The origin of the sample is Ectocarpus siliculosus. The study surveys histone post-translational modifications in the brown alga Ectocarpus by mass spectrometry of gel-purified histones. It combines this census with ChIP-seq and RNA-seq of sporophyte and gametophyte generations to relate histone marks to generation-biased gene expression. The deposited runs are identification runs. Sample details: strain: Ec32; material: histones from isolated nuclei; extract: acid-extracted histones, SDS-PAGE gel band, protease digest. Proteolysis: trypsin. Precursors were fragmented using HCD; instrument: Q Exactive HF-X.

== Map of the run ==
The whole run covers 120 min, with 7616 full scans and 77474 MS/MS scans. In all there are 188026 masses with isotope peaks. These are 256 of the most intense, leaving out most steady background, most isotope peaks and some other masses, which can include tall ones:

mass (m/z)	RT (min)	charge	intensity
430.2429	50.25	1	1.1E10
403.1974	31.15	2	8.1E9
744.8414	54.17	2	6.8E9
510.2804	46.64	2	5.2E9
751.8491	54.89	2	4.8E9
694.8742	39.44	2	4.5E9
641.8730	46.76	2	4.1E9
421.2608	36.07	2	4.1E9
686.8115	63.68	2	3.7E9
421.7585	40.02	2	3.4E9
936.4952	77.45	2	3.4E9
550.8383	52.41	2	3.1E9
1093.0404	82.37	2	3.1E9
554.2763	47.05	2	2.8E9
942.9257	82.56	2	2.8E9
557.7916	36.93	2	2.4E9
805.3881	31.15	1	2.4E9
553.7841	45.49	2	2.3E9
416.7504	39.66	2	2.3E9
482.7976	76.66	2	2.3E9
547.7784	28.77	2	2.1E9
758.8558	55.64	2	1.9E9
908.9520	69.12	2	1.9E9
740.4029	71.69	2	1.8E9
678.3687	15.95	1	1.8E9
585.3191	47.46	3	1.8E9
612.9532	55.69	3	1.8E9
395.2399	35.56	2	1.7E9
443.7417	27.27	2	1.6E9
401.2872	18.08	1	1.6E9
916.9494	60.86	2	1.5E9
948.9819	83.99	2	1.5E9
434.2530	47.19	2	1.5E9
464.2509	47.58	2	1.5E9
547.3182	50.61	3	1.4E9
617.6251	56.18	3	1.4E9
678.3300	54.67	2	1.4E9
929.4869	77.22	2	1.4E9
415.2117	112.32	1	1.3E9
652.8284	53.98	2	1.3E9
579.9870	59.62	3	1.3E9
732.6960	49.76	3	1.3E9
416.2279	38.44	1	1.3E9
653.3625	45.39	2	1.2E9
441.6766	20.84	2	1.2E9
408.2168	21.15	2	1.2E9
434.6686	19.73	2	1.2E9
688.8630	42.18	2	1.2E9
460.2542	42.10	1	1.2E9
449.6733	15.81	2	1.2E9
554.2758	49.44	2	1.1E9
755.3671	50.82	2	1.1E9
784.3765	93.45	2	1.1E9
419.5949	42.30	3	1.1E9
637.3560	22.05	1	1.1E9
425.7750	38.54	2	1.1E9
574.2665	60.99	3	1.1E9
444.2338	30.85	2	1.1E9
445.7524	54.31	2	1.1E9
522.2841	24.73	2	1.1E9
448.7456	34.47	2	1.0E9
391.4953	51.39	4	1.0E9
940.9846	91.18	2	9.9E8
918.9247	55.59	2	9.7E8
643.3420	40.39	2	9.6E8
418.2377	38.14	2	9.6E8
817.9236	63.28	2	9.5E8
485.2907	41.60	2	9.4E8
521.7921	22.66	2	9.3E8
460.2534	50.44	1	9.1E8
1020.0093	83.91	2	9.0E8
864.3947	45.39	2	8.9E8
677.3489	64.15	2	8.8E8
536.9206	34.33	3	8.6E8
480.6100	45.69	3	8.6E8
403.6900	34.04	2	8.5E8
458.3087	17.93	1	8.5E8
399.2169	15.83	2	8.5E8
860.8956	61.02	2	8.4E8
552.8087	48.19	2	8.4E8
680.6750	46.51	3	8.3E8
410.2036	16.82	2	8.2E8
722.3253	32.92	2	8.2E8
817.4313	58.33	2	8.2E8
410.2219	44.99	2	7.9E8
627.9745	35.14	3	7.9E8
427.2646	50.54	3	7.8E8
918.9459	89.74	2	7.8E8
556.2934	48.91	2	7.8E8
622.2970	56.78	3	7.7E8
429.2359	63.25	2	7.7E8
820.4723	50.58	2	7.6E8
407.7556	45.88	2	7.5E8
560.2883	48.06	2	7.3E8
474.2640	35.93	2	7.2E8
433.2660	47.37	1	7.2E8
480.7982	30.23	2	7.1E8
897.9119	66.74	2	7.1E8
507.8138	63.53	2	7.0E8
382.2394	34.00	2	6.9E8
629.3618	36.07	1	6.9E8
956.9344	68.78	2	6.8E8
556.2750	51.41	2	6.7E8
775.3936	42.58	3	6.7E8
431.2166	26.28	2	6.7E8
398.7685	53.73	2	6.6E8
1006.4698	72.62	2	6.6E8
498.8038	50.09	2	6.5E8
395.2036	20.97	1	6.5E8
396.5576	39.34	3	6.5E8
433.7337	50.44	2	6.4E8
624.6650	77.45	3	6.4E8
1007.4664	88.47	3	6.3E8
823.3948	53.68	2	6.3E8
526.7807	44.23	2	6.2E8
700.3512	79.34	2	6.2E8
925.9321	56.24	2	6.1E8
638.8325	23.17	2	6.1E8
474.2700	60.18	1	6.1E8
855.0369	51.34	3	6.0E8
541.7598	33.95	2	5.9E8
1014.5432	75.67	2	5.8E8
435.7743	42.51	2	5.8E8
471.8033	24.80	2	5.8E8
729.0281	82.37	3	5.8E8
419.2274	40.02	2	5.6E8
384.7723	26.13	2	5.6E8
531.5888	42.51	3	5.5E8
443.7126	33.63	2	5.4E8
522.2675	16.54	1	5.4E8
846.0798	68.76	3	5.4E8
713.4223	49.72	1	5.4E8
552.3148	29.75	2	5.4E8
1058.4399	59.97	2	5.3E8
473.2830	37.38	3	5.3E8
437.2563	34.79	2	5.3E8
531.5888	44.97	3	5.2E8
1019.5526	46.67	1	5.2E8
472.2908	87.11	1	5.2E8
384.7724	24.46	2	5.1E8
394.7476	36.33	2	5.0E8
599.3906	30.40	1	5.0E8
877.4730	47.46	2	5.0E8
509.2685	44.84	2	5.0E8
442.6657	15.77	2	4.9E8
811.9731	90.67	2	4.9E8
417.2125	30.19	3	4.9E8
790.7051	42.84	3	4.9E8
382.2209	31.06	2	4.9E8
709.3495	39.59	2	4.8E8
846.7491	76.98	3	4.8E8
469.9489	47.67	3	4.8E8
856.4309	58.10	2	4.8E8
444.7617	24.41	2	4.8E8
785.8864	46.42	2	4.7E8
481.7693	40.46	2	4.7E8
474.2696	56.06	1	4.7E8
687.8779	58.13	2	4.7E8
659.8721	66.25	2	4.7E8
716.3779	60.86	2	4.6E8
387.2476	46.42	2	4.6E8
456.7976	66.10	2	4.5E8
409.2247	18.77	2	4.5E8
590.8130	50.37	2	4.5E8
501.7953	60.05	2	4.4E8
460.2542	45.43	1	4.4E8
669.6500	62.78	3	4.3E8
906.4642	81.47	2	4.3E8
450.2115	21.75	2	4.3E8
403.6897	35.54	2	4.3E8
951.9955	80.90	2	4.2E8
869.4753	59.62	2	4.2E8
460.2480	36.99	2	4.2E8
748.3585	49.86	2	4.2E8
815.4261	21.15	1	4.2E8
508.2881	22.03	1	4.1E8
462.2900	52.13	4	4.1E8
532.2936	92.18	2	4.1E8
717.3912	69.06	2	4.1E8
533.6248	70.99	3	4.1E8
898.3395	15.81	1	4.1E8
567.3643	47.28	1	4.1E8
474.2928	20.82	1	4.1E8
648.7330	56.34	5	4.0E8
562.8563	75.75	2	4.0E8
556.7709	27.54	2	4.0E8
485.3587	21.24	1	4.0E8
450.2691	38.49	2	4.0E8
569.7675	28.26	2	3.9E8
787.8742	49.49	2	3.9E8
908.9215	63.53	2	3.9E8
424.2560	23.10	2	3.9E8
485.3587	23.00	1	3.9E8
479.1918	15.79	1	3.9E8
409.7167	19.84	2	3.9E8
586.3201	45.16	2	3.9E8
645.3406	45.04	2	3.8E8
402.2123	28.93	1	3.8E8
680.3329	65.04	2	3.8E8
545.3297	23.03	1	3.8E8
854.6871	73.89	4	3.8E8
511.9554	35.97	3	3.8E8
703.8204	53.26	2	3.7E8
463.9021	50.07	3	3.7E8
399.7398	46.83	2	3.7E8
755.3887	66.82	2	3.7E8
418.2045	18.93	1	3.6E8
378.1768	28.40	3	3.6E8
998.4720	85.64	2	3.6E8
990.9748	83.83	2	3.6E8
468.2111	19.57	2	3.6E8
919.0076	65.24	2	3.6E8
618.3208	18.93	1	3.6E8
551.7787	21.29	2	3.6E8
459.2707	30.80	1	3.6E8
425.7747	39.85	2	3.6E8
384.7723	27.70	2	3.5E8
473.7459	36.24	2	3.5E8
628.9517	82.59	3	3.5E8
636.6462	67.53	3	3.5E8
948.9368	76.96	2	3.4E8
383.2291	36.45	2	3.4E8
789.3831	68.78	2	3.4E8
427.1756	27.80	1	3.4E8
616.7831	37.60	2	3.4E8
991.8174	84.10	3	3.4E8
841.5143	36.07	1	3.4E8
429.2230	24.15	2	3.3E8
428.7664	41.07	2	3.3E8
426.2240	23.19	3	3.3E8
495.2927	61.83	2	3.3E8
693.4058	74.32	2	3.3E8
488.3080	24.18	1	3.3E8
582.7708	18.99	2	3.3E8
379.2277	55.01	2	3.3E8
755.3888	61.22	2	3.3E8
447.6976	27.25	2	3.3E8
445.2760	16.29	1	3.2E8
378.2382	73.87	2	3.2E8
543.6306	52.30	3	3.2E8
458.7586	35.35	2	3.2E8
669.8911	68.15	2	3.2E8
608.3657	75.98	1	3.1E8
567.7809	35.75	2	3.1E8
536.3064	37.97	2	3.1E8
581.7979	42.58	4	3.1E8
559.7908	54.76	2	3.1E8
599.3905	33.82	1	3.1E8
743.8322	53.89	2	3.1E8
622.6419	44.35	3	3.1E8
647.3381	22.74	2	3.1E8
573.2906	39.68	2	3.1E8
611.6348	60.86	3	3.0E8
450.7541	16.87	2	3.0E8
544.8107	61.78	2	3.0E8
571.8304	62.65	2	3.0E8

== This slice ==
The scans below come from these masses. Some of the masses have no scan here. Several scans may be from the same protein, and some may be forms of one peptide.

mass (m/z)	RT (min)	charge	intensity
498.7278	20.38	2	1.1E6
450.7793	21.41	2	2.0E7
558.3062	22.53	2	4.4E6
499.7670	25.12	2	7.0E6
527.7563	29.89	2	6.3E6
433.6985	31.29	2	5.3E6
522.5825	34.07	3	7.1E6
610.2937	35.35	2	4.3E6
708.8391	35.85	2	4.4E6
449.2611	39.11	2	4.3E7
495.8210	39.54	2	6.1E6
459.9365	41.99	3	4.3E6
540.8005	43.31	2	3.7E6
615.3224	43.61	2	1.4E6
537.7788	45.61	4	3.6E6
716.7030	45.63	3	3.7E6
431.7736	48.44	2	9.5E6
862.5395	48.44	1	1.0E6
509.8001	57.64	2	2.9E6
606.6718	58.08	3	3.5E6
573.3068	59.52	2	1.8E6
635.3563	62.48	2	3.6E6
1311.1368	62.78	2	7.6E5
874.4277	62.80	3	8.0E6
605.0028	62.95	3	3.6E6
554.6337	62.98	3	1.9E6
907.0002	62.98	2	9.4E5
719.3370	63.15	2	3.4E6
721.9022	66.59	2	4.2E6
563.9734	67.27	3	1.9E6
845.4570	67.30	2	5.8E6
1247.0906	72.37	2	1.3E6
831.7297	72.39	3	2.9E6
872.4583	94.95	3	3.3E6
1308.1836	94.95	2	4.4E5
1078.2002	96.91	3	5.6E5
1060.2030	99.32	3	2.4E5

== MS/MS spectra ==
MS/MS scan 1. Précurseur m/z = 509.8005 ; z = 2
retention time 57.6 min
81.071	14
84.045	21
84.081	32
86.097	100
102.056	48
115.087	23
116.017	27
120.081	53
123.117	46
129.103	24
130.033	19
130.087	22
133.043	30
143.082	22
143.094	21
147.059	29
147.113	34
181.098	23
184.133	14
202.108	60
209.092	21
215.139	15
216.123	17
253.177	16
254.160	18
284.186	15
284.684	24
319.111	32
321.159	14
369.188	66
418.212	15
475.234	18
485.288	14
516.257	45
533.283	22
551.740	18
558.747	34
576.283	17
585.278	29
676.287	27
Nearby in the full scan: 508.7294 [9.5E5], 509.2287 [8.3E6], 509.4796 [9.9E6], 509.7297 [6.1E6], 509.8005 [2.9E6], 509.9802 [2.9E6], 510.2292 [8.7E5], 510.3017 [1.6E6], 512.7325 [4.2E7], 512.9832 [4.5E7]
Peak labels: 147.113 y1; 143.082 b2; 129.103 y1-H2O; 130.087 y1-NH3; 115.087 a2; 84.045 imm. E-H2O; 84.081 imm. K-NH3; 86.097 imm. L/I; 102.056 imm. E; 120.081 imm. F
Best candidate: AAEFAVVAIK, low, 60%
Source protein: Eukaryotic initiation factor 4G (EIF4G, D8LKQ5), if the peptide is right

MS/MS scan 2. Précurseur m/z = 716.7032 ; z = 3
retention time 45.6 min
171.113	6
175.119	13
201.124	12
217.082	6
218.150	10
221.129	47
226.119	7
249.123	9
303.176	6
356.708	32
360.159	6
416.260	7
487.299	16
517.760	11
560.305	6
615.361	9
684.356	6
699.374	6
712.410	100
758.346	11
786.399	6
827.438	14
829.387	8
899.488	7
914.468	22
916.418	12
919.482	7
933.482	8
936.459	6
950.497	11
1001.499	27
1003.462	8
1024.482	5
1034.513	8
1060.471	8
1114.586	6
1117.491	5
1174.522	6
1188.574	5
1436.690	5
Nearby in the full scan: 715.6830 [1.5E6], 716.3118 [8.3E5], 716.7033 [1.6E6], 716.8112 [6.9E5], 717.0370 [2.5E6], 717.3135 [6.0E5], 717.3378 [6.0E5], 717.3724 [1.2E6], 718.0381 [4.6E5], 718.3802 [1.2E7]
Peak labels: 175.119 y1; 303.176 y2; 416.260 y3; 487.299 y4; 615.361 y5; 712.410 y6; 356.708 y6++; 827.438 y7; 914.468 y8; 1001.499 y9; 1114.586 y10; 950.497 y17++; 249.123 b2; 919.482 b8; 1034.513 b9; 517.760 b9++; 1436.690 b13; 221.129 a2; 171.113 internal-GI; 201.124 internal-LS; 226.119 internal-PQ
Best candidate: TFKDKEGIDLSSDPQALQR, high, 99%
Source protein: Chaperone protein DnaK (dnaK, D1J774)

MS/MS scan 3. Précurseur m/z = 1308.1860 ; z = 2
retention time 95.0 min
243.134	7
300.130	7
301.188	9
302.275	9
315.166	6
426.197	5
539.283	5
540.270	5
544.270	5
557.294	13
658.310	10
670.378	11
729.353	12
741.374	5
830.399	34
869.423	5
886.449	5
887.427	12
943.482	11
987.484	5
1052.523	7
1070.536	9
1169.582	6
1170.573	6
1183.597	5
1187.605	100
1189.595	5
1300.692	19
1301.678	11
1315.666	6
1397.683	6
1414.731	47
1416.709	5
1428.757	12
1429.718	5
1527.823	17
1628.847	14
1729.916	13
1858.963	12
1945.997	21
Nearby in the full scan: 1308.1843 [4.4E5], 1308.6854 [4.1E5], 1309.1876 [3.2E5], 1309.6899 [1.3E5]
Peak labels: 301.188 y3; 544.270 y5; 658.310 y6; 729.353 y7; 830.399 y8; 943.482 y9; 1187.605 y11; 1300.692 y12; 1414.731 y13; 1527.823 y14; 1628.847 y15; 1729.916 y16; 1858.963 y17; 1945.997 y18; 243.134 b2; 557.294 b5; 670.378 b6; 886.449 b8; 987.484 b9; 1315.666 b12; 1428.757 b13; 1169.582 y11-H2O; 1170.573 y11-NH3; 1397.683 y13-NH3; 539.283 b5-H2O; 540.270 b5-NH3; 869.423 b8-NH3; 1070.536 b10-H2O; 315.166 internal-LSN
Best candidate: IELSNLSETTINLPFITANQDGPK, high, 99%
Source protein: Chaperone protein DnaK (dnaK, D1J774)

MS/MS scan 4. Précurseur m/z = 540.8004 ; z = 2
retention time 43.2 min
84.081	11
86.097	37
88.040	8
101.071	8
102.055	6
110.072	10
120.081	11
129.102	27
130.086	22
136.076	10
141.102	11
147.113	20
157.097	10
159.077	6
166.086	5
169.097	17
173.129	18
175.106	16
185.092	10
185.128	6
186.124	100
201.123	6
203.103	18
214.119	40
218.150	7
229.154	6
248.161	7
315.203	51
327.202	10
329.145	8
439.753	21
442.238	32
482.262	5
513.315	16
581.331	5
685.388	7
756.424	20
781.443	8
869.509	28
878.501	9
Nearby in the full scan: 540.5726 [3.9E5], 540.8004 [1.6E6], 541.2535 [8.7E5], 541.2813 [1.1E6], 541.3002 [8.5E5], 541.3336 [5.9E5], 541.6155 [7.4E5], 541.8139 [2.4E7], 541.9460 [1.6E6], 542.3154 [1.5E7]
Peak labels: 147.113 y1; 248.161 y2; 482.262 y4; 581.331 y5; 781.443 y7; 878.501 y8; 439.753 y8++; 203.103 b2; 129.102 y1-H2O; 130.086 y1-NH3; 185.092 b2-H2O; 175.106 a2; 84.081 imm. K-NH3; 86.097 imm. L/I; 136.076 imm. Y
Best candidate: TTPSIVAYTK, high, 99%
Source protein: Chaperone protein DnaK (dnaK, D1J774)

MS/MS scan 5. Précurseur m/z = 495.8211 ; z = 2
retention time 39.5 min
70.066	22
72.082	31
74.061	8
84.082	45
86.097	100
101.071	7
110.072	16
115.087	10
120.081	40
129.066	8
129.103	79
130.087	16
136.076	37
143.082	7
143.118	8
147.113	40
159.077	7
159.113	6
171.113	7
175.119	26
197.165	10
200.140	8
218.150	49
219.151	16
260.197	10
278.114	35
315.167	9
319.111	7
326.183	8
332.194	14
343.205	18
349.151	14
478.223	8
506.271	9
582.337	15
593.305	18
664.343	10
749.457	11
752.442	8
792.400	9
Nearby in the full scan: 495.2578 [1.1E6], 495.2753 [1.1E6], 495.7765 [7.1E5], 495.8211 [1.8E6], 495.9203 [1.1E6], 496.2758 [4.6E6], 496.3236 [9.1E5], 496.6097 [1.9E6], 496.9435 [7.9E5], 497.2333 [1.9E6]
Peak labels: 147.113 y1; 260.197 y2; 749.457 y6; 129.103 y1-H2O; 130.087 y1-NH3; 219.151 b4-H2O++; 72.082 imm. V; 84.082 imm. K-NH3; 86.097 imm. L/I; 136.076 imm. Y
Best candidate: KIVNYILK, fairly high, 90%
Source protein: Chaperone protein DnaK (dnaK, D1J774)

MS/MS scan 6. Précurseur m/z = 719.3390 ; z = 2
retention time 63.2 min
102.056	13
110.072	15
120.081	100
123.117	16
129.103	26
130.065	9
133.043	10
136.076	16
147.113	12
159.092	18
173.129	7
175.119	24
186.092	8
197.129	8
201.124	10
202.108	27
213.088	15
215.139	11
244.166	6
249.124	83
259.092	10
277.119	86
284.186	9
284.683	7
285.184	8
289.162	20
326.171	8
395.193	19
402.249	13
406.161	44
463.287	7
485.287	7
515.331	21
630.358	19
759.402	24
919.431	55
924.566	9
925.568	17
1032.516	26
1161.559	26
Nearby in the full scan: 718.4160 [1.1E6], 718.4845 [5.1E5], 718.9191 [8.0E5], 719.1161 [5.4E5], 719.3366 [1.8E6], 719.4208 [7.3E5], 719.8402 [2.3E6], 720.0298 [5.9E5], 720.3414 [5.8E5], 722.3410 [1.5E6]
Peak labels: 175.119 y1; 289.162 y2; 402.249 y3; 515.331 y4; 630.358 y5; 759.402 y6; 919.431 y7; 1032.516 y8; 1161.559 y9; 277.119 b2; 406.161 b3; 249.124 a2; 259.092 internal-EE; 102.056 imm. E; 120.081 imm. F; 133.043 imm. C(cam)
Best candidate: FEELC[+57.0215]EDLINR, high, 99%
Source protein: Chaperone protein DnaK (dnaK, D1J774)

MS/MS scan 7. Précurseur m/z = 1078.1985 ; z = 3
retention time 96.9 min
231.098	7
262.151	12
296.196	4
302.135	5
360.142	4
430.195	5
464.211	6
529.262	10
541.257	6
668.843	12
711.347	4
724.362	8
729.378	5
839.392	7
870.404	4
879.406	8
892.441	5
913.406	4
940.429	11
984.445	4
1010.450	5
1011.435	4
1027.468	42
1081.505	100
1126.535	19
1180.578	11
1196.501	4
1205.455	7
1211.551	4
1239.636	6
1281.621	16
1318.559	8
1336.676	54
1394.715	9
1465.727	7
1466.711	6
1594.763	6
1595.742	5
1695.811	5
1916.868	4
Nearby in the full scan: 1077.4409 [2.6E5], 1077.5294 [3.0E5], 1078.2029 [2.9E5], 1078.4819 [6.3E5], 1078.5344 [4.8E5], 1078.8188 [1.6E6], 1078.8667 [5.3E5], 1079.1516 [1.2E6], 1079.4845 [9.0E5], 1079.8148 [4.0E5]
Peak labels: 913.406 y7; 984.445 y8; 1081.505 y9; 541.257 y9++; 1180.578 y10; 1281.621 y11; 1394.715 y12; 430.195 b4; 529.262 b5; 729.378 b7; 892.441 b8; 302.135 internal-DVS
Best candidate: LSNDVSLYM[+15.9949]GQTITEAVITVPAYFNDAQR, fairly high, 90%
Source protein: Chaperone protein DnaK (dnaK, D1J774)

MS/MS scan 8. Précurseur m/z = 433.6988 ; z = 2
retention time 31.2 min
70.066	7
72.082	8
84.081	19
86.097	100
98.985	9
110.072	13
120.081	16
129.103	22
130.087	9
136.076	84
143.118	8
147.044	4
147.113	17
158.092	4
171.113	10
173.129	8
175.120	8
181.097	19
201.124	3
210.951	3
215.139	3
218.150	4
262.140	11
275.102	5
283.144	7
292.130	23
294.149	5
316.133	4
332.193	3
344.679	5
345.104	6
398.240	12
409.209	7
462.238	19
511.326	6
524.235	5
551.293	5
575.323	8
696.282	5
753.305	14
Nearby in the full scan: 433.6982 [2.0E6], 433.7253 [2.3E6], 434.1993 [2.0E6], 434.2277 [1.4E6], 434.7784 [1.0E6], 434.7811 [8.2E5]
Peak labels: 147.113 y1; 262.140 y2; 409.209 y3; 524.235 y4; 696.282 y6; 753.305 y7; 171.113 b2; 129.103 y1-H2O; 130.087 y1-NH3; 143.118 a2; 345.104 internal-GGDD; 84.081 imm. K-NH3; 86.097 imm. L/I; 120.081 imm. F
Best candidate: LGGDDFDK, high, 99%
Source protein: Chaperone protein DnaK (dnaK, D1J774)

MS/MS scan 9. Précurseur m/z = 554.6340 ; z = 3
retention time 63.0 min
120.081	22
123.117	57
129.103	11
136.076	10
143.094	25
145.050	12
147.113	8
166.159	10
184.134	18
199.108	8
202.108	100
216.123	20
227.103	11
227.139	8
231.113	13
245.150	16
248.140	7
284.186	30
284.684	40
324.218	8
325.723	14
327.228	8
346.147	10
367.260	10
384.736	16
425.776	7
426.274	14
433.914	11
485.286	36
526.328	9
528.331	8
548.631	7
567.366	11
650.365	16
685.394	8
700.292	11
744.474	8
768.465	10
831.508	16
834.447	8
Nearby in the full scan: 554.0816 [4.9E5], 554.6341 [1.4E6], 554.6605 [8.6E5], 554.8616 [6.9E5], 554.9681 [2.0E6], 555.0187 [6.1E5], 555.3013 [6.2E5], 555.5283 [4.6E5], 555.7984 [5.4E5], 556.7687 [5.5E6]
Peak labels: 147.113 y1; 744.474 y6; 831.508 y7; 650.365 y11++; 433.914 y11+++; 129.103 y1-H2O; 700.292 b6-H2O; 248.140 a2; 548.631 prec-H2O+++; 120.081 imm. F
Best candidate: QFSPEEISSQILRK, fairly high, 90%
Source protein: Chaperone protein DnaK (dnaK, D1J774)

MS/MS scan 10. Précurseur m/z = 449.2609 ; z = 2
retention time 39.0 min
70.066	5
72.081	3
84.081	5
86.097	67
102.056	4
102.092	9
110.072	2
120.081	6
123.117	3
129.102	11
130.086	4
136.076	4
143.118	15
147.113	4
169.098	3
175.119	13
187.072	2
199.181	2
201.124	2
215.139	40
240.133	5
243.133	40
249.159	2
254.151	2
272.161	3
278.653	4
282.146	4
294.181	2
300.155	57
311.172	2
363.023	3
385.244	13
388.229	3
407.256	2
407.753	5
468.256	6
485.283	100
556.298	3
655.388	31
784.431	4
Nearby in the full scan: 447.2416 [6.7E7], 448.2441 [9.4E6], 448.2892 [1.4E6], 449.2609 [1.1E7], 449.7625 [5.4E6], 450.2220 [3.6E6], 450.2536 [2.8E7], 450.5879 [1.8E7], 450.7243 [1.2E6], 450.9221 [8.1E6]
Peak labels: 175.119 y1; 388.229 y4; 485.283 y5; 655.388 y7; 784.431 y8; 243.133 b2; 300.155 b3; 468.256 y5-NH3; 282.146 b3-H2O; 215.139 a2; 272.161 a3; 169.098 internal-PA; 187.072 internal-EG; 240.133 internal-PAA; 311.172 internal-PAAA; 70.066 imm. P; 86.097 imm. L/I; 102.056 imm. E
Best candidate: LEGIPAAAR, high, 99%
Source protein: Chaperone protein DnaK (dnaK, D1J774)

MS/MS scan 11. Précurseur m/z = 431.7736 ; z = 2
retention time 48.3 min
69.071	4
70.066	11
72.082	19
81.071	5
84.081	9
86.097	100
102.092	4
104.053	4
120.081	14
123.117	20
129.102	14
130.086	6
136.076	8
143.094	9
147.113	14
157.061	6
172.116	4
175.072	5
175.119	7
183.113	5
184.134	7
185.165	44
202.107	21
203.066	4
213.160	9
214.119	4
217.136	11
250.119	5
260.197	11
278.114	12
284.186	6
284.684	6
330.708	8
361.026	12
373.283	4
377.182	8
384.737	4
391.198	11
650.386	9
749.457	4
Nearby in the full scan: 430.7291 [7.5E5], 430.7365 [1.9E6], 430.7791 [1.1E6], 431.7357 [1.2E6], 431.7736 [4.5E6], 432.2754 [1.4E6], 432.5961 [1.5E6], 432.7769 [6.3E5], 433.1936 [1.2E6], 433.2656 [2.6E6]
Against scan 5, this peptide measures about 128.10 Da lighter. Shared peaks include scan 5's y1, y2 and y6.
Peak labels: 147.113 y1; 260.197 y2; 373.283 y3; 650.386 y5; 749.457 y6; 213.160 b2; 129.102 y1-H2O; 130.086 y1-NH3; 185.165 a2; 214.119 internal-VN; 250.119 internal-NY-CO; 278.114 internal-NY; 377.182 internal-VNY; 391.198 internal-NYI; 72.082 imm. V; 84.081 imm. K-NH3; 86.097 imm. L/I; 136.076 imm. Y
Best candidate: IVNYILK, high, 99%
Source protein: Chaperone protein DnaK (dnaK, D1J774)

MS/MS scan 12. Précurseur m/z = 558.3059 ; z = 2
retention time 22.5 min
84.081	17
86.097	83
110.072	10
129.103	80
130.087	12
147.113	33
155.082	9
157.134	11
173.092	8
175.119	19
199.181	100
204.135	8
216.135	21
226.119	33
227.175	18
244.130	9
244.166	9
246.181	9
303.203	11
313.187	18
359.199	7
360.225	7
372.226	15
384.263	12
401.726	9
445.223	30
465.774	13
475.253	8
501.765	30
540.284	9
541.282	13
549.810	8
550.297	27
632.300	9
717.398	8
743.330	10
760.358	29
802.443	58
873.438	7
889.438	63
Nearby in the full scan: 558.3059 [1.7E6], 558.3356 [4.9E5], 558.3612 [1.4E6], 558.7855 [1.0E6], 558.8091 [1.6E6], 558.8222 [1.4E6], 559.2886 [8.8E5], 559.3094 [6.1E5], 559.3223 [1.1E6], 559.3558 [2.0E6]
Peak labels: 147.113 y1; 246.181 y2; 360.225 y3; 475.253 y4; 717.398 y6; 359.199 y6++; 889.438 y8; 445.223 y8++; 501.765 y9++; 227.175 b2; 129.103 y1-H2O; 130.087 y1-NH3; 199.181 a2; 216.135 internal-KD-CO; 244.130 internal-KD; 84.081 imm. K-NH3; 86.097 imm. L/I
Best candidate: LIGDNKDNVK, low, 50%; else LLGDNKDNVK, low, 50%
These differ only by I and L, which have the same mass.
Source protein: Chaperone protein DnaK (dnaK, D1J774)

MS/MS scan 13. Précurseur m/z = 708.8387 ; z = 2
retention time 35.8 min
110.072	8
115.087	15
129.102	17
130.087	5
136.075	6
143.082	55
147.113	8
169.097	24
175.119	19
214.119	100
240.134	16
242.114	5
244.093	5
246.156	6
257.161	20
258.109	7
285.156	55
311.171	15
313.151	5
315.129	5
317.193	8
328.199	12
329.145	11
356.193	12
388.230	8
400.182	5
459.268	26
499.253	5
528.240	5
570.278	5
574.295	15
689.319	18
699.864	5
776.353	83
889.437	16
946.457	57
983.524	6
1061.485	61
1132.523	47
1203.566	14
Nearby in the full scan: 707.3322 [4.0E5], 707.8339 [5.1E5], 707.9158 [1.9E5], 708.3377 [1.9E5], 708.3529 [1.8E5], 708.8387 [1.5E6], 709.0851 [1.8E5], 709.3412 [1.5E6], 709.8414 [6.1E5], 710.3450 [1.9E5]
Peak labels: 175.119 y1; 246.156 y2; 317.193 y3; 388.230 y4; 459.268 y5; 574.295 y6; 689.319 y7; 776.353 y8; 889.437 y9; 946.457 y10; 1061.485 y11; 1132.523 y12; 1203.566 y13; 143.082 b2; 214.119 b3; 285.156 b4; 356.193 b5; 528.240 b7; 115.087 a2; 257.161 a4; 328.199 a5; 244.093 internal-ADG; 258.109 internal-AAD; 315.129 internal-AADG; 329.145 internal-AAAD
Best candidate: AAAAADGLSDDAAAAR, high, 99%
Source protein: Eukaryotic initiation factor 4G (EIF4G, D8LKQ5)

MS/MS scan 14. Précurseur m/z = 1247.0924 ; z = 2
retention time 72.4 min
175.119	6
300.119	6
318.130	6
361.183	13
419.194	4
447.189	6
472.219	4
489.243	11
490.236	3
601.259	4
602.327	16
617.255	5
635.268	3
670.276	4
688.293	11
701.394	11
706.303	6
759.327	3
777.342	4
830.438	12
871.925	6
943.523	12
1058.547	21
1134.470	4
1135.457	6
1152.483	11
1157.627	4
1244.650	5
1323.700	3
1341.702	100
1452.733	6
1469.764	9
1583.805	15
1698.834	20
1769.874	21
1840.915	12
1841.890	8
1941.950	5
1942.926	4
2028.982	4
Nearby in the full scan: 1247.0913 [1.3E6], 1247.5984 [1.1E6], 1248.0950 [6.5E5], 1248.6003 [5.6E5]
Peak labels: 175.119 y1; 361.183 y3; 489.243 y4; 602.327 y5; 701.394 y6; 830.438 y7; 943.523 y8; 1058.547 y9; 1157.627 y10; 1244.650 y11; 1341.702 y12; 1469.764 y13; 1583.805 y14; 1698.834 y15; 1769.874 y16; 1840.915 y17; 1941.950 y18; 2028.982 y19; 318.130 b3; 1152.483 b11; 472.219 y4-NH3; 1323.700 y12-H2O; 1452.733 y13-NH3; 300.119 b3-H2O; 447.189 b4-H2O; 635.268 b6-H2O; 706.303 b7-H2O; 777.342 b8-H2O; 1134.470 b11-H2O; 1135.457 b11-NH3
Best candidate: SETFSTAADNQPSVDIEVLQGER, high, 99%
Source protein: Chaperone protein DnaK (dnaK, D1J774)

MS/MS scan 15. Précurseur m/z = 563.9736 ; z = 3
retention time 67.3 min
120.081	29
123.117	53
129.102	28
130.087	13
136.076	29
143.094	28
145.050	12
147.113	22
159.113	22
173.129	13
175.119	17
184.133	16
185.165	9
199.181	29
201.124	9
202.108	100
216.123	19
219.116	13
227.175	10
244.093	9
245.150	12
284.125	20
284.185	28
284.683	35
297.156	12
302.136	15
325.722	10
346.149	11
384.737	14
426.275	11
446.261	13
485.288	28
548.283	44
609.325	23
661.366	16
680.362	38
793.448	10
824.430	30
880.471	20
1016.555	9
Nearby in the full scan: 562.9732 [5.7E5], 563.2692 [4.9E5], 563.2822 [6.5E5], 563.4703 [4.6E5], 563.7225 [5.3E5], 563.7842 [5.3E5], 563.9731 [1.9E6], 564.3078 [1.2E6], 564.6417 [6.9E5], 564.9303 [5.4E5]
Peak labels: 147.113 y1; 446.261 y4; 609.325 y5; 680.362 y6; 793.448 y7; 880.471 y8; 227.175 b2; 129.102 y1-H2O; 130.087 y1-NH3; 199.181 a2; 136.076 imm. Y
Best candidate: IINEPTAASLAYGLEK, fairly high, 90%
Source protein: Chaperone protein DnaK (dnaK, D1J774)

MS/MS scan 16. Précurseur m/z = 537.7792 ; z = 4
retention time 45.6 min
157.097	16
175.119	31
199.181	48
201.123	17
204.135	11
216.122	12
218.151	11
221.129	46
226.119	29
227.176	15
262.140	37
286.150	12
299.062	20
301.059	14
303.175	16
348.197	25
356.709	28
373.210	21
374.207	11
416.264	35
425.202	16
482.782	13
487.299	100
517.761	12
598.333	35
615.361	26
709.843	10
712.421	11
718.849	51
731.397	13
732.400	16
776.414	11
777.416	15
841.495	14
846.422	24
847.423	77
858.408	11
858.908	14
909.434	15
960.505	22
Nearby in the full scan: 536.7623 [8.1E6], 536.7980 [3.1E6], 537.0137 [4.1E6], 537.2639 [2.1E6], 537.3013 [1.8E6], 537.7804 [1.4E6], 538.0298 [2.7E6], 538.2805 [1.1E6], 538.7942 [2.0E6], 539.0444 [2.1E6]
The same neutral mass as scan 2, in a different charge state and at about the same time. The peaks in common include that scan's b9++, y1, y2, y3, y4, y5, y6 and y6++.
Peak labels: 175.119 y1; 303.175 y2; 416.264 y3; 487.299 y4; 615.361 y5; 712.421 y6; 356.709 y6++; 517.761 b9++; 718.849 b13++; 286.150 y2-NH3; 598.333 y5-NH3; 348.197 y6-NH3++; 709.843 b13-H2O++; 858.408 b16-NH3++; 221.129 a2; 201.123 internal-LS; 226.119 internal-PQ; 858.908 b16-NH3++ isotope
Best candidate: TFKDKEGIDLSSDPQALQR, fairly high, 90%
Source protein: Chaperone protein DnaK (dnaK, D1J774)

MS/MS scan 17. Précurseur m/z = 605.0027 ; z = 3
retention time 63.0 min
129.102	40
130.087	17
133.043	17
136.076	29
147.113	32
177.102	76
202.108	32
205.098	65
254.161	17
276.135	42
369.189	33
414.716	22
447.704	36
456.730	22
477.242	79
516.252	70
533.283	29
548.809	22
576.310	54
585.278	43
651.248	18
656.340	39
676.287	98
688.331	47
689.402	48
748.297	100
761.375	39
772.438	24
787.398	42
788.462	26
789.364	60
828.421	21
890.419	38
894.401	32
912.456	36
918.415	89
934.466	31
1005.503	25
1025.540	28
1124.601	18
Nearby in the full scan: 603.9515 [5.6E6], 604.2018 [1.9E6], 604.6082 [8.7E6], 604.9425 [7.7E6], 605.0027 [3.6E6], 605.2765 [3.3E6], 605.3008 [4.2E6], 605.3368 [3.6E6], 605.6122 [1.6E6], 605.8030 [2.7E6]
Peak labels: 477.242 y5; 576.310 y6; 689.402 y7; 788.462 y8; 912.456 b8; 456.730 b8++; 1025.540 b9; 1124.601 b10; 177.102 b3-H2O++
Best candidate: VDRNAINELVLVGGSTR, fairly high, 90%
Source protein: Chaperone protein DnaK (dnaK, D1J774)
Likely co-fragmented peptide: GFAFVSYYQK/2 at m/z 605.30, with 147.113 y1; 205.098 b2; 276.135 b3; 688.331 y5; 787.398 y6; 934.466 y7; 1005.503 y8

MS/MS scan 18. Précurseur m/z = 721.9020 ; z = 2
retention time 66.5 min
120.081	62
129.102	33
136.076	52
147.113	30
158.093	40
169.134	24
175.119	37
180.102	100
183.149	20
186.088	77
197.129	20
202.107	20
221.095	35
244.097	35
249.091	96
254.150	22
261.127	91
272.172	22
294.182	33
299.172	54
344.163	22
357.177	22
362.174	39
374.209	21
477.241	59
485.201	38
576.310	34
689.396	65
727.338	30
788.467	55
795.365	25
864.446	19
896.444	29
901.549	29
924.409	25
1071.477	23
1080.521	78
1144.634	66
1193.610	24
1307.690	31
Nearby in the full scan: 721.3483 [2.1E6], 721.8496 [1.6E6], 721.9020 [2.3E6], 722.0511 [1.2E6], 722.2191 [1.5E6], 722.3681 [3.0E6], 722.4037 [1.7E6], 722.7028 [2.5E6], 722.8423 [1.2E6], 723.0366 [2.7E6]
Compared with scan 17, the neutral mass is about 370.20 Da lighter. Shared peaks include that scan's y5, y6, y7 and y8.
Peak labels: 175.119 y1; 477.241 y5; 576.310 y6; 689.396 y7; 788.467 y8; 901.549 y9; 1144.634 y11; 186.088 b2; 299.172 b3; 158.093 a2; 357.177 internal-INE
Best candidate: NAINELVLVGGSTR, high, 99%
Source protein: Chaperone protein DnaK (dnaK, D1J774)
Likely co-fragmented peptide: M[+15.9949]TISEEVDQVFK/2 at m/z 721.35, with 147.113 y1; 249.091 b2; 294.182 y2; 362.174 b3; 864.446 y7; 1080.521 y9; 1193.610 y10

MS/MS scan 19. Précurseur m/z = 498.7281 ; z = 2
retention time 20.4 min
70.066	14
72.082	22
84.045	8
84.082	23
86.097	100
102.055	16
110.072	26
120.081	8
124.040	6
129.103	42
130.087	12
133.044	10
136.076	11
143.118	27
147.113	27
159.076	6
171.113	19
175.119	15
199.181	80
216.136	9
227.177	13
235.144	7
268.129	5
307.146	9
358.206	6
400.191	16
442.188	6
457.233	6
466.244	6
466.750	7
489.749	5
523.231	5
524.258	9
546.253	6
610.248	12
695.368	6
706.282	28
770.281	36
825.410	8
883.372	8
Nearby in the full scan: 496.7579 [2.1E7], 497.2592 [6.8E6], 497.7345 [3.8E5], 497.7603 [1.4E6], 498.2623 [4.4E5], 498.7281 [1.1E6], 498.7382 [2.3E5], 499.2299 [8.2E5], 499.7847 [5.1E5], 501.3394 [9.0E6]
Peak labels: 147.113 y1; 610.248 y5; 770.281 y6; 883.372 y7; 442.188 y7++; 227.177 b2; 129.103 y1-H2O; 130.087 y1-NH3; 546.253 y5-CH4SO; 706.282 y6-CH4SO; 199.181 a2; 84.082 imm. K-NH3; 86.097 imm. L/I; 133.044 imm. C(cam)
Best candidate: IIC[+57.0215]SNM[+15.9949]DK, high, 99%
Source protein: Chaperone protein DnaK (dnaK, D1J774)

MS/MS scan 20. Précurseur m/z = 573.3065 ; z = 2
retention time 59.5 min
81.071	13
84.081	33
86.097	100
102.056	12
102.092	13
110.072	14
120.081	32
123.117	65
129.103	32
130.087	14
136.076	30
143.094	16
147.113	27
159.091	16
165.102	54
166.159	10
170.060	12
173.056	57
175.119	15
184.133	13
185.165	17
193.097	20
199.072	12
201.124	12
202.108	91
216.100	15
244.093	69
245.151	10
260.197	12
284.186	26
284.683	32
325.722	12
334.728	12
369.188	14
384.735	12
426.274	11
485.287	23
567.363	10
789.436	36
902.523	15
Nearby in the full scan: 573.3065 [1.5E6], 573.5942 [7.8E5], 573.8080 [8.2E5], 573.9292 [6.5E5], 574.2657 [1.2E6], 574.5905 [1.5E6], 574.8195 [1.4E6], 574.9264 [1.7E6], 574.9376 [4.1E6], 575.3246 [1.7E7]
Peak labels: 147.113 y1; 260.197 y2; 789.436 y7; 902.523 y8; 173.056 b2; 244.093 b3; 129.103 y1-H2O; 130.087 y1-NH3; 216.100 a3; 84.081 imm. K-NH3; 86.097 imm. L/I; 102.056 imm. E
Best candidate: DGALSEEALLK, high, 99%
Source protein: Eukaryotic initiation factor 4G (EIF4G, D8LKQ5)

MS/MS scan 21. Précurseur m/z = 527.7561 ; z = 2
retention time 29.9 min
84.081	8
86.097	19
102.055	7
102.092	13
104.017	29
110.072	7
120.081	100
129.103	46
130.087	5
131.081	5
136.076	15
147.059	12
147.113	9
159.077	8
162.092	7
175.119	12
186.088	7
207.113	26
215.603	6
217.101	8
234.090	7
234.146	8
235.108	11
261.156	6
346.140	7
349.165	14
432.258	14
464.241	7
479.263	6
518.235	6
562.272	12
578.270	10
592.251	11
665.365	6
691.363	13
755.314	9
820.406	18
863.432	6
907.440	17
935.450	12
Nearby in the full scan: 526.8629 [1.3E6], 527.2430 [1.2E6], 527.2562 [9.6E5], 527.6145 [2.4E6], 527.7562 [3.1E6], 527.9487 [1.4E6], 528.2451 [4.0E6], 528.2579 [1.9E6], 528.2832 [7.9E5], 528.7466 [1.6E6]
Peak labels: 147.113 y1; 234.146 y2; 464.241 y4; 691.363 y6; 820.406 y7; 907.440 y8; 235.108 b2; 129.103 y1-H2O; 130.087 y1-NH3; 346.140 b3-H2O; 207.113 a2; 84.081 imm. K-NH3; 86.097 imm. L/I; 102.055 imm. E; 120.081 imm. F
Best candidate: FSELNTESK, high, 99%
Source protein: Chaperone protein DnaK (dnaK, D1J774)

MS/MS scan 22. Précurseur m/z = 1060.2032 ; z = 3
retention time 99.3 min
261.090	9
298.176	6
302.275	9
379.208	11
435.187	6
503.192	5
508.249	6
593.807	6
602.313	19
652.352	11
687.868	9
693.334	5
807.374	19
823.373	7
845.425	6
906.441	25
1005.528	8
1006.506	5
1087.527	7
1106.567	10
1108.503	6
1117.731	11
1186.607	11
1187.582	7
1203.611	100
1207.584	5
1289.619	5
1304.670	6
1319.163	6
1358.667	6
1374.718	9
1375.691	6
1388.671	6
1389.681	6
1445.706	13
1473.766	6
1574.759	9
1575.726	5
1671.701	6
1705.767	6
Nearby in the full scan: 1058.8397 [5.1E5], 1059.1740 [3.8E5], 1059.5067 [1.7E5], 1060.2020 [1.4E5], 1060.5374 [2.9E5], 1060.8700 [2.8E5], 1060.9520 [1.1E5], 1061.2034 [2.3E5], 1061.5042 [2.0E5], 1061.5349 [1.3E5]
Peak labels: 379.208 y3; 508.249 y4; 693.334 y6; 807.374 y7; 906.441 y8; 1005.528 y9; 1106.567 y10; 1203.611 y11; 602.313 y11++; 1388.671 y13; 1445.706 y14; 1574.759 y15; 1705.767 y16; 1374.718 b14; 1473.766 b15; 593.807 y11-NH3++; 1087.527 b11-H2O; 1186.607 b12-H2O; 1187.582 b12-NH3; 261.090 internal-ME; 298.176 internal-PTV; 1389.681 y13 isotope
Best candidate: IFGVDLGTTNSVVAVMEGGQPTVVNNAEGFR, fairly high, 90%
Source protein: Chaperone protein DnaK (dnaK, D1J774)

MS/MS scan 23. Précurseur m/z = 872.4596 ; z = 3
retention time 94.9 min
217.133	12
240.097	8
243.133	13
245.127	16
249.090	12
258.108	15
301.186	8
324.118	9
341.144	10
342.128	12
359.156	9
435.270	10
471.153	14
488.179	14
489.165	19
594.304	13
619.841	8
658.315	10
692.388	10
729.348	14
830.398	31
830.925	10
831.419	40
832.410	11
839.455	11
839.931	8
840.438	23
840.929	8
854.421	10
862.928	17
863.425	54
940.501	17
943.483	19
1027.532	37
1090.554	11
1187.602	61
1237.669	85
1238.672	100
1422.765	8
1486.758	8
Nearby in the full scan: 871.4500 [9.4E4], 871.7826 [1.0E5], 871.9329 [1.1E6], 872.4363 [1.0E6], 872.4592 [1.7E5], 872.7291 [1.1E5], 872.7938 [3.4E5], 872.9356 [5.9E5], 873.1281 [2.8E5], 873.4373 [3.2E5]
The same neutral mass as scan 3, in a different charge state and at about the same time. The peaks in common include that scan's b2, y3, y6, y7, y8, y9 and y11.
Peak labels: 301.186 y3; 658.315 y6; 729.348 y7; 830.398 y8; 943.483 y9; 1090.554 y10; 1187.602 y11; 594.304 y11++; 243.133 b2
Best candidate: IELSNLSETTINLPFITANQDGPK, fairly high, 90%
Source protein: Chaperone protein DnaK (dnaK, D1J774)
Likely co-fragmented peptide: QETM[+15.9949]PLSTFAWFLR/2 at m/z 871.93, with 258.108 b2; 359.156 b3; 435.270 y3; 692.388 y5; 839.455 y6; 940.501 y7; 1027.532 y8; 1237.669 y10

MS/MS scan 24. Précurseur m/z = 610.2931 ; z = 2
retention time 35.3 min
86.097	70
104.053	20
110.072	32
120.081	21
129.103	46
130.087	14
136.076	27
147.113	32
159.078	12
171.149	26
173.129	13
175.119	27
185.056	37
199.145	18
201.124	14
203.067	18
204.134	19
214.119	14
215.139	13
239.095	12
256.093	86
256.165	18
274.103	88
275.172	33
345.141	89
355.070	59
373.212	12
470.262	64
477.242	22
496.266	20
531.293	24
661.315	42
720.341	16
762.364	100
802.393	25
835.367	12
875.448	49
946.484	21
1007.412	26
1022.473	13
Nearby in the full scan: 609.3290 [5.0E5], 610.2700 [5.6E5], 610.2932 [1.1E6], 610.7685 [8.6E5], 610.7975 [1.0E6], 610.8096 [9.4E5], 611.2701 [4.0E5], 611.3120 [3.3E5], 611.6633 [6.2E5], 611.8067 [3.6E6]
Peak labels: 147.113 y1; 204.134 y2; 275.172 y3; 661.315 y7; 762.364 y8; 875.448 y9; 946.484 y10; 203.067 b2; 274.103 b3; 345.141 b4; 129.103 y1-H2O; 130.087 y1-NH3; 185.056 b2-H2O; 256.093 b3-H2O; 159.078 internal-SA; 215.139 internal-IT; 256.165 internal-AAI; 86.097 imm. L/I
Best candidate: DSAAITGDDVAGK, high, 99%
Source protein: Eukaryotic initiation factor 4G (EIF4G, D8LKQ5)

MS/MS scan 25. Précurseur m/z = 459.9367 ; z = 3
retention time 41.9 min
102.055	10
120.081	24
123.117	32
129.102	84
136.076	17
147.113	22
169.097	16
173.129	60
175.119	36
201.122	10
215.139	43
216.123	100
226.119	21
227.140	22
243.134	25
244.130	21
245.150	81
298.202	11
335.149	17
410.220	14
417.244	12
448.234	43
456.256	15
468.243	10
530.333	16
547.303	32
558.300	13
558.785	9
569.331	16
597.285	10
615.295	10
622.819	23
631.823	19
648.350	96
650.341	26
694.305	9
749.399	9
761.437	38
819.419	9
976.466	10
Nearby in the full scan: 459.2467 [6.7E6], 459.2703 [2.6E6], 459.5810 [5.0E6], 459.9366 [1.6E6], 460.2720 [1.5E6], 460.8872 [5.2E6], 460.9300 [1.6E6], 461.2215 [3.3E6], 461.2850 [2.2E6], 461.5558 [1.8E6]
Peak labels: 147.113 y1; 417.244 y5; 530.333 y6; 650.341 b6; 749.399 b7; 129.102 y1-H2O; 201.122 y2-NH3
Best candidate: HRDALGVVLAAGAK, fairly high, 90%
Source protein: Eukaryotic initiation factor 4G (EIF4G, D8LKQ5)
Likely co-fragmented peptide: IEEDKITVIC[+57.0215]R/3 at m/z 459.25, with 175.119 y1; 243.134 b2; 335.149 y2; 448.234 y3; 547.303 y4; 615.295 b5; 648.350 y5; 761.437 y6

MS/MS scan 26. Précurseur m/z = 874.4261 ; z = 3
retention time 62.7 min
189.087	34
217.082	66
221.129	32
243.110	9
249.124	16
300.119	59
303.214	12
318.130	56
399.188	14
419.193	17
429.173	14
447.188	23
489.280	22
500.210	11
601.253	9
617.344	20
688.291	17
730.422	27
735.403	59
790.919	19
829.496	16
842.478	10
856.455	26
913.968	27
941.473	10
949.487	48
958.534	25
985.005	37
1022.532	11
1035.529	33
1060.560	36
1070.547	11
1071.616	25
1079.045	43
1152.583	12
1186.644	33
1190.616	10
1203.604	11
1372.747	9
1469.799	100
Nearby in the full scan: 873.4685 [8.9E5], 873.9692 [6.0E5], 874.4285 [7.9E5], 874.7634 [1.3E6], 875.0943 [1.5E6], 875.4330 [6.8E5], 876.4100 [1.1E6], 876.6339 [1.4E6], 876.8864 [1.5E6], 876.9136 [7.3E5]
Against scan 14, the neutral mass is about 128.09 Da heavier. Recurring here: that scan's b3. Shifted by that mass: that scan's y1 to 303.214 (y2 here), y3 to 489.280 (y4 here), y5 to 730.422 (y6 here), y6 to 829.496 (y7 here), y7 to 958.534 (y8 here).
Peak labels: 303.214 y2; 489.280 y4; 730.422 y6; 829.496 y7; 958.534 y8; 1071.616 y9; 1186.644 y10; 1372.747 y12; 1469.799 y13; 735.403 y13++; 856.455 y15++; 913.968 y16++; 949.487 y17++; 985.005 y18++; 1035.529 y19++; 1079.045 y20++; 1152.583 y21++; 217.082 b2; 318.130 b3; 790.919 y14-NH3++; 300.119 b3-H2O; 447.188 b4-H2O; 189.087 a2; 221.129 internal-TF-CO; 243.110 internal-NQ; 249.124 internal-TF; 399.188 internal-PSVD; 429.173 internal-ADNQ
Best candidate: SETFSTAADNQPSVDIEVLQGERK, high, 99%
Source protein: Chaperone protein DnaK (dnaK, D1J774)

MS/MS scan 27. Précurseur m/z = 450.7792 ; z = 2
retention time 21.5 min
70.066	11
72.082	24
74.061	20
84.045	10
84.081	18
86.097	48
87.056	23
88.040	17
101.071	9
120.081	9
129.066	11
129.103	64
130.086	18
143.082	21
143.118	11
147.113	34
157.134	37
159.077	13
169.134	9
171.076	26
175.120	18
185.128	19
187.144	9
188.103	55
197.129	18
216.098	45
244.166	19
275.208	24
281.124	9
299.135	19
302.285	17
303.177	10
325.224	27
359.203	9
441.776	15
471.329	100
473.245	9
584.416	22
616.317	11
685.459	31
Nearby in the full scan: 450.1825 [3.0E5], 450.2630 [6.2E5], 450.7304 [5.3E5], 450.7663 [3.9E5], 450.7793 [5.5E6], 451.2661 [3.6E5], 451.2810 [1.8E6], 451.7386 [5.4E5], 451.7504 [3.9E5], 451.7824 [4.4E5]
Peak labels: 147.113 y1; 275.208 y2; 471.329 y4; 584.416 y5; 685.459 y6; 216.098 b2; 129.103 y1-H2O; 130.086 y1-NH3; 299.135 b3-H2O; 87.056 a1; 188.103 a2; 441.776 prec-H2O++; 169.134 internal-PV-CO; 197.129 internal-PV; 325.224 internal-PVK; 70.066 imm. P; 72.082 imm. V; 74.061 imm. T; 84.081 imm. K-NH3; 86.097 imm. L/I
Best candidate: NTTIPVKK, high, 98%
Source protein: Chaperone protein DnaK (dnaK, D1J774)

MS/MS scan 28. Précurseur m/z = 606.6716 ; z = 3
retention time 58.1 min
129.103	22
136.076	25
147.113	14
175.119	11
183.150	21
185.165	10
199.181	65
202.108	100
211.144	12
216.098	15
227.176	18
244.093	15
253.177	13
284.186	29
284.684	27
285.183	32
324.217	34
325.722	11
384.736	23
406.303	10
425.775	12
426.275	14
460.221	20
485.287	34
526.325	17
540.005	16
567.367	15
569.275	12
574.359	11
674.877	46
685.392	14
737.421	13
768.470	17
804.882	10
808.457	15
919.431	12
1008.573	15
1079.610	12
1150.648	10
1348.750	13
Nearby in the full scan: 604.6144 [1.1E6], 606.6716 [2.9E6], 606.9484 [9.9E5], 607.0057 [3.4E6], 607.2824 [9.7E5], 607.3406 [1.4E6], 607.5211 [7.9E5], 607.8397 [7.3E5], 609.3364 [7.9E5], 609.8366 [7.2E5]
Compared with scan 15, this peptide measures about 128.09 Da heavier. Recurring here: scan 15's b2 and y1. Shifted by that mass: that scan's y4 to 574.359 (y5 here), y5 to 737.421 (y6 here), y6 to 808.457 (y7 here), y8 to 1008.573 (y9 here).
Peak labels: 147.113 y1; 574.359 y5; 737.421 y6; 808.457 y7; 1008.573 y9; 1079.610 y10; 1150.648 y11; 1348.750 y13; 674.877 y13++; 227.176 b2; 129.103 y1-H2O; 199.181 a2; 136.076 imm. Y
Best candidate: IINEPTAASLAYGLEKK, high, 99%
Source protein: Chaperone protein DnaK (dnaK, D1J774)

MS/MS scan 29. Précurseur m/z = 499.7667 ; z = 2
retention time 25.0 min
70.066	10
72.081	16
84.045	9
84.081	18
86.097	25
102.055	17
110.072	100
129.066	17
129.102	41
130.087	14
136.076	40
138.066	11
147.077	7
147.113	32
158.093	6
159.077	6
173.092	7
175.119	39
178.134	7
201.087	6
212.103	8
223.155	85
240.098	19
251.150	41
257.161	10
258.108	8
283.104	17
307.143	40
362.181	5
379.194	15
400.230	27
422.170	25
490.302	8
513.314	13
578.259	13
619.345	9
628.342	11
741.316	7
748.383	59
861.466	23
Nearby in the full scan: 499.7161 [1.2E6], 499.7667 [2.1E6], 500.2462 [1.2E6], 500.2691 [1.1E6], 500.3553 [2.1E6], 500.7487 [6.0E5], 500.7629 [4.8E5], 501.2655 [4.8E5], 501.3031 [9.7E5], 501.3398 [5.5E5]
Peak labels: 175.119 y1; 490.302 y4; 619.345 y5; 748.383 y6; 861.466 y7; 251.150 b2; 158.093 y1-NH3; 223.155 a2; 84.045 imm. E-H2O; 86.097 imm. L/I; 102.055 imm. E; 110.072 imm. H
Best candidate: HIEETLTR, high, 99%
Source protein: Chaperone protein DnaK (dnaK, D1J774)

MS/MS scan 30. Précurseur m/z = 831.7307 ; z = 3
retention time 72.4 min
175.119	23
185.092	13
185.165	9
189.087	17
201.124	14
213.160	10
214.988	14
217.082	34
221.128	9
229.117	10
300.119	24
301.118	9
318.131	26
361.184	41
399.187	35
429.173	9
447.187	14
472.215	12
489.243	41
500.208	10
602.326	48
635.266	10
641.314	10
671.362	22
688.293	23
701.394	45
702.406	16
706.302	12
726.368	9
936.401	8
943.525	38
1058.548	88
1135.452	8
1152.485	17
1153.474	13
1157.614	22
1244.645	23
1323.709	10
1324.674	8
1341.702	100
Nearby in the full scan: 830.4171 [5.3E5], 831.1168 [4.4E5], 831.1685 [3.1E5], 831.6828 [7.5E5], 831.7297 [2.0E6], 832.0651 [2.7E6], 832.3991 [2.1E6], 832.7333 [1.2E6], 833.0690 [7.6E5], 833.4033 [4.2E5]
Same neutral mass as scan 14, at another charge and at about the same time. Recurring here: scan 14's y4, y5, y6, y8, y9, y10, y11 and y12.
Peak labels: 175.119 y1; 361.184 y3; 489.243 y4; 602.326 y5; 701.394 y6; 943.525 y8; 1058.548 y9; 1157.614 y10; 1244.645 y11; 1341.702 y12; 671.362 y12++; 217.082 b2; 318.131 b3; 1152.485 b11; 472.215 y4-NH3; 1324.674 y12-NH3; 300.119 b3-H2O; 447.187 b4-H2O; 635.266 b6-H2O; 706.302 b7-H2O; 1135.452 b11-NH3; 189.087 a2; 185.092 internal-PS; 185.165 internal-VL-CO; 201.124 internal-DI-CO; 213.160 internal-VL; 229.117 internal-DI; 399.187 internal-PSVD; 429.173 internal-ADNQ; 641.314 internal-PSVDIE
Best candidate: SETFSTAADNQPSVDIEVLQGER, high, 99%
Source protein: Chaperone protein DnaK (dnaK, D1J774)

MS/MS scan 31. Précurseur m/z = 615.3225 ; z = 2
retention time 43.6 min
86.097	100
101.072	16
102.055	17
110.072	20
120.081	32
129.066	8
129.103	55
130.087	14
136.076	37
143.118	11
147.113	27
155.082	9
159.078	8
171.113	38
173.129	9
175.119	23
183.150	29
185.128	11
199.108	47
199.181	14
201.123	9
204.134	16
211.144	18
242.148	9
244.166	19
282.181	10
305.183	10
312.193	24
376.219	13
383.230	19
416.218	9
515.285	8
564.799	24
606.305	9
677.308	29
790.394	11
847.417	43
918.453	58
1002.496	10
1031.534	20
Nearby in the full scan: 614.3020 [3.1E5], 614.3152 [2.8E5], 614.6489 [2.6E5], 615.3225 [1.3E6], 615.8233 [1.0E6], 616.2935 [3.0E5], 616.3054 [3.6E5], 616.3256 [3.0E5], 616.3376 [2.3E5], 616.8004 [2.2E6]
Peak labels: 147.113 y1; 204.134 y2; 305.183 y3; 376.219 y4; 677.308 y7; 790.394 y8; 847.417 y9; 918.453 y10; 1031.534 y11; 564.799 y12++; 199.108 b2; 312.193 b3; 383.230 b4; 129.103 y1-H2O; 130.087 y1-NH3; 171.113 a2; 101.072 internal-AG-CO; 129.066 internal-AG; 159.078 internal-TG; 183.150 internal-PI-CO; 185.128 internal-IA; 211.144 internal-PI; 242.148 internal-IAG; 282.181 internal-PIA; 86.097 imm. L/I; 102.055 imm. E
Best candidate: TPIAGLGEDATGK, high, 99%
Source protein: Eukaryotic initiation factor 4G (EIF4G, D8LKQ5)

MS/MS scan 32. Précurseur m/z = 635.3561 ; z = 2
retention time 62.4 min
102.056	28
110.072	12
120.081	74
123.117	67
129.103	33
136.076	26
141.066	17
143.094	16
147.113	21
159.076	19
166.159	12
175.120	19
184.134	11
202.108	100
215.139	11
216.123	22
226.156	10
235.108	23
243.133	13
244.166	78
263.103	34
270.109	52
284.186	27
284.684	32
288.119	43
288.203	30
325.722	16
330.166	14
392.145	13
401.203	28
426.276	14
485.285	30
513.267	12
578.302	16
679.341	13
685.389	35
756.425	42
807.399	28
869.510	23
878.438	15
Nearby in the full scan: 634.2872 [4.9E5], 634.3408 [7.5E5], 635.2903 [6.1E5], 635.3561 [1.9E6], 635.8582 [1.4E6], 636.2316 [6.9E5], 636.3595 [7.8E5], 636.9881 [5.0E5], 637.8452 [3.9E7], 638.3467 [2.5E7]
Peak labels: 147.113 y1; 244.166 y2; 685.389 y7; 756.425 y8; 869.510 y9; 159.076 b2; 288.119 b3; 401.203 b4; 129.103 y1-H2O; 226.156 y2-H2O; 141.066 b2-H2O; 270.109 b3-H2O; 330.166 internal-SEL; 102.056 imm. E
Best candidate: ASELLAGGLDVPK, high, 99%
Source protein: Eukaryotic initiation factor 4G (EIF4G, D8LKQ5)

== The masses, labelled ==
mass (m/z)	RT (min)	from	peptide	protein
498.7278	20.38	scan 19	IIC[+57.0215]SNM[+15.9949]DK	dnaK
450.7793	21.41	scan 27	NTTIPVKK	dnaK
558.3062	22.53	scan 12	LIGDNKDNVK (I or L uncertain)	dnaK
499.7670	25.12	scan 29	HIEETLTR	dnaK
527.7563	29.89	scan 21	FSELNTESK	dnaK
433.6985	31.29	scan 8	LGGDDFDK	dnaK
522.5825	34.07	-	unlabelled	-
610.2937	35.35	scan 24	DSAAITGDDVAGK	EIF4G
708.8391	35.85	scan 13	AAAAADGLSDDAAAAR	EIF4G
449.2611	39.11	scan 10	LEGIPAAAR	dnaK
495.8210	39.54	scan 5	KIVNYILK	dnaK
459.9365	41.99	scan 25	HRDALGVVLAAGAK	EIF4G
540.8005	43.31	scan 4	TTPSIVAYTK	dnaK
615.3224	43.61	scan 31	TPIAGLGEDATGK	EIF4G
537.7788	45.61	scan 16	TFKDKEGIDLSSDPQALQR	dnaK
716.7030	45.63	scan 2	TFKDKEGIDLSSDPQALQR	dnaK
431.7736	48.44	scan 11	IVNYILK	dnaK
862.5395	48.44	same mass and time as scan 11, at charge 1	IVNYILK	dnaK
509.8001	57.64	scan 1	AAEFAVVAIK (uncertain)	EIF4G, if the peptide is right
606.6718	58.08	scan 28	IINEPTAASLAYGLEKK	dnaK
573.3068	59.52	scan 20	DGALSEEALLK	EIF4G
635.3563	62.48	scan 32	ASELLAGGLDVPK	EIF4G
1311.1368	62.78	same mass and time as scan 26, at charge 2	SETFSTAADNQPSVDIEVLQGERK	dnaK
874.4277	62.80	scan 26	SETFSTAADNQPSVDIEVLQGERK	dnaK
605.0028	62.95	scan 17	VDRNAINELVLVGGSTR	dnaK
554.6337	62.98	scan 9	QFSPEEISSQILRK	dnaK
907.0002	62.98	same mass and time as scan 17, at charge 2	VDRNAINELVLVGGSTR	dnaK
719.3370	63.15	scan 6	FEELC[+57.0215]EDLINR	dnaK
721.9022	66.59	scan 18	NAINELVLVGGSTR	dnaK
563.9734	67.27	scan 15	IINEPTAASLAYGLEK	dnaK
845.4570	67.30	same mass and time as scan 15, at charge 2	IINEPTAASLAYGLEK	dnaK
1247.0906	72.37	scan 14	SETFSTAADNQPSVDIEVLQGER	dnaK
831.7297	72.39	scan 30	SETFSTAADNQPSVDIEVLQGER	dnaK
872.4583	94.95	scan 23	IELSNLSETTINLPFITANQDGPK	dnaK
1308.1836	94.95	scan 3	IELSNLSETTINLPFITANQDGPK	dnaK
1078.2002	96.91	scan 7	LSNDVSLYM[+15.9949]GQTITEAVITVPAYFNDAQR	dnaK
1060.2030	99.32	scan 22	IFGVDLGTTNSVVAVMEGGQPTVVNNAEGFR	dnaK

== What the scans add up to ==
- Scans 2, 3, 4, 5, 6, 7, 8, 9, 10, 11, 12, 14, 15, 16, 17, 18, 19, 21, 22, 23, 26, 27, 28, 29 and 30: 22 peptides of Chaperone protein DnaK (dnaK, D1J774). These scans cover residues 8-48, 81-89, 95-155, 172-188, 226-260, 270-301, 304-314, 328-344, 414-445 and 458-466 of its 631 residues.
- Scans 13, 20, 24, 25, 31 and 32: 6 peptides of Eukaryotic initiation factor 4G (EIF4G, D8LKQ5). These scans cover residues 117-129, 370-382, 818-842 and 910-938 of its 965 residues. Scan 1 may belong here too.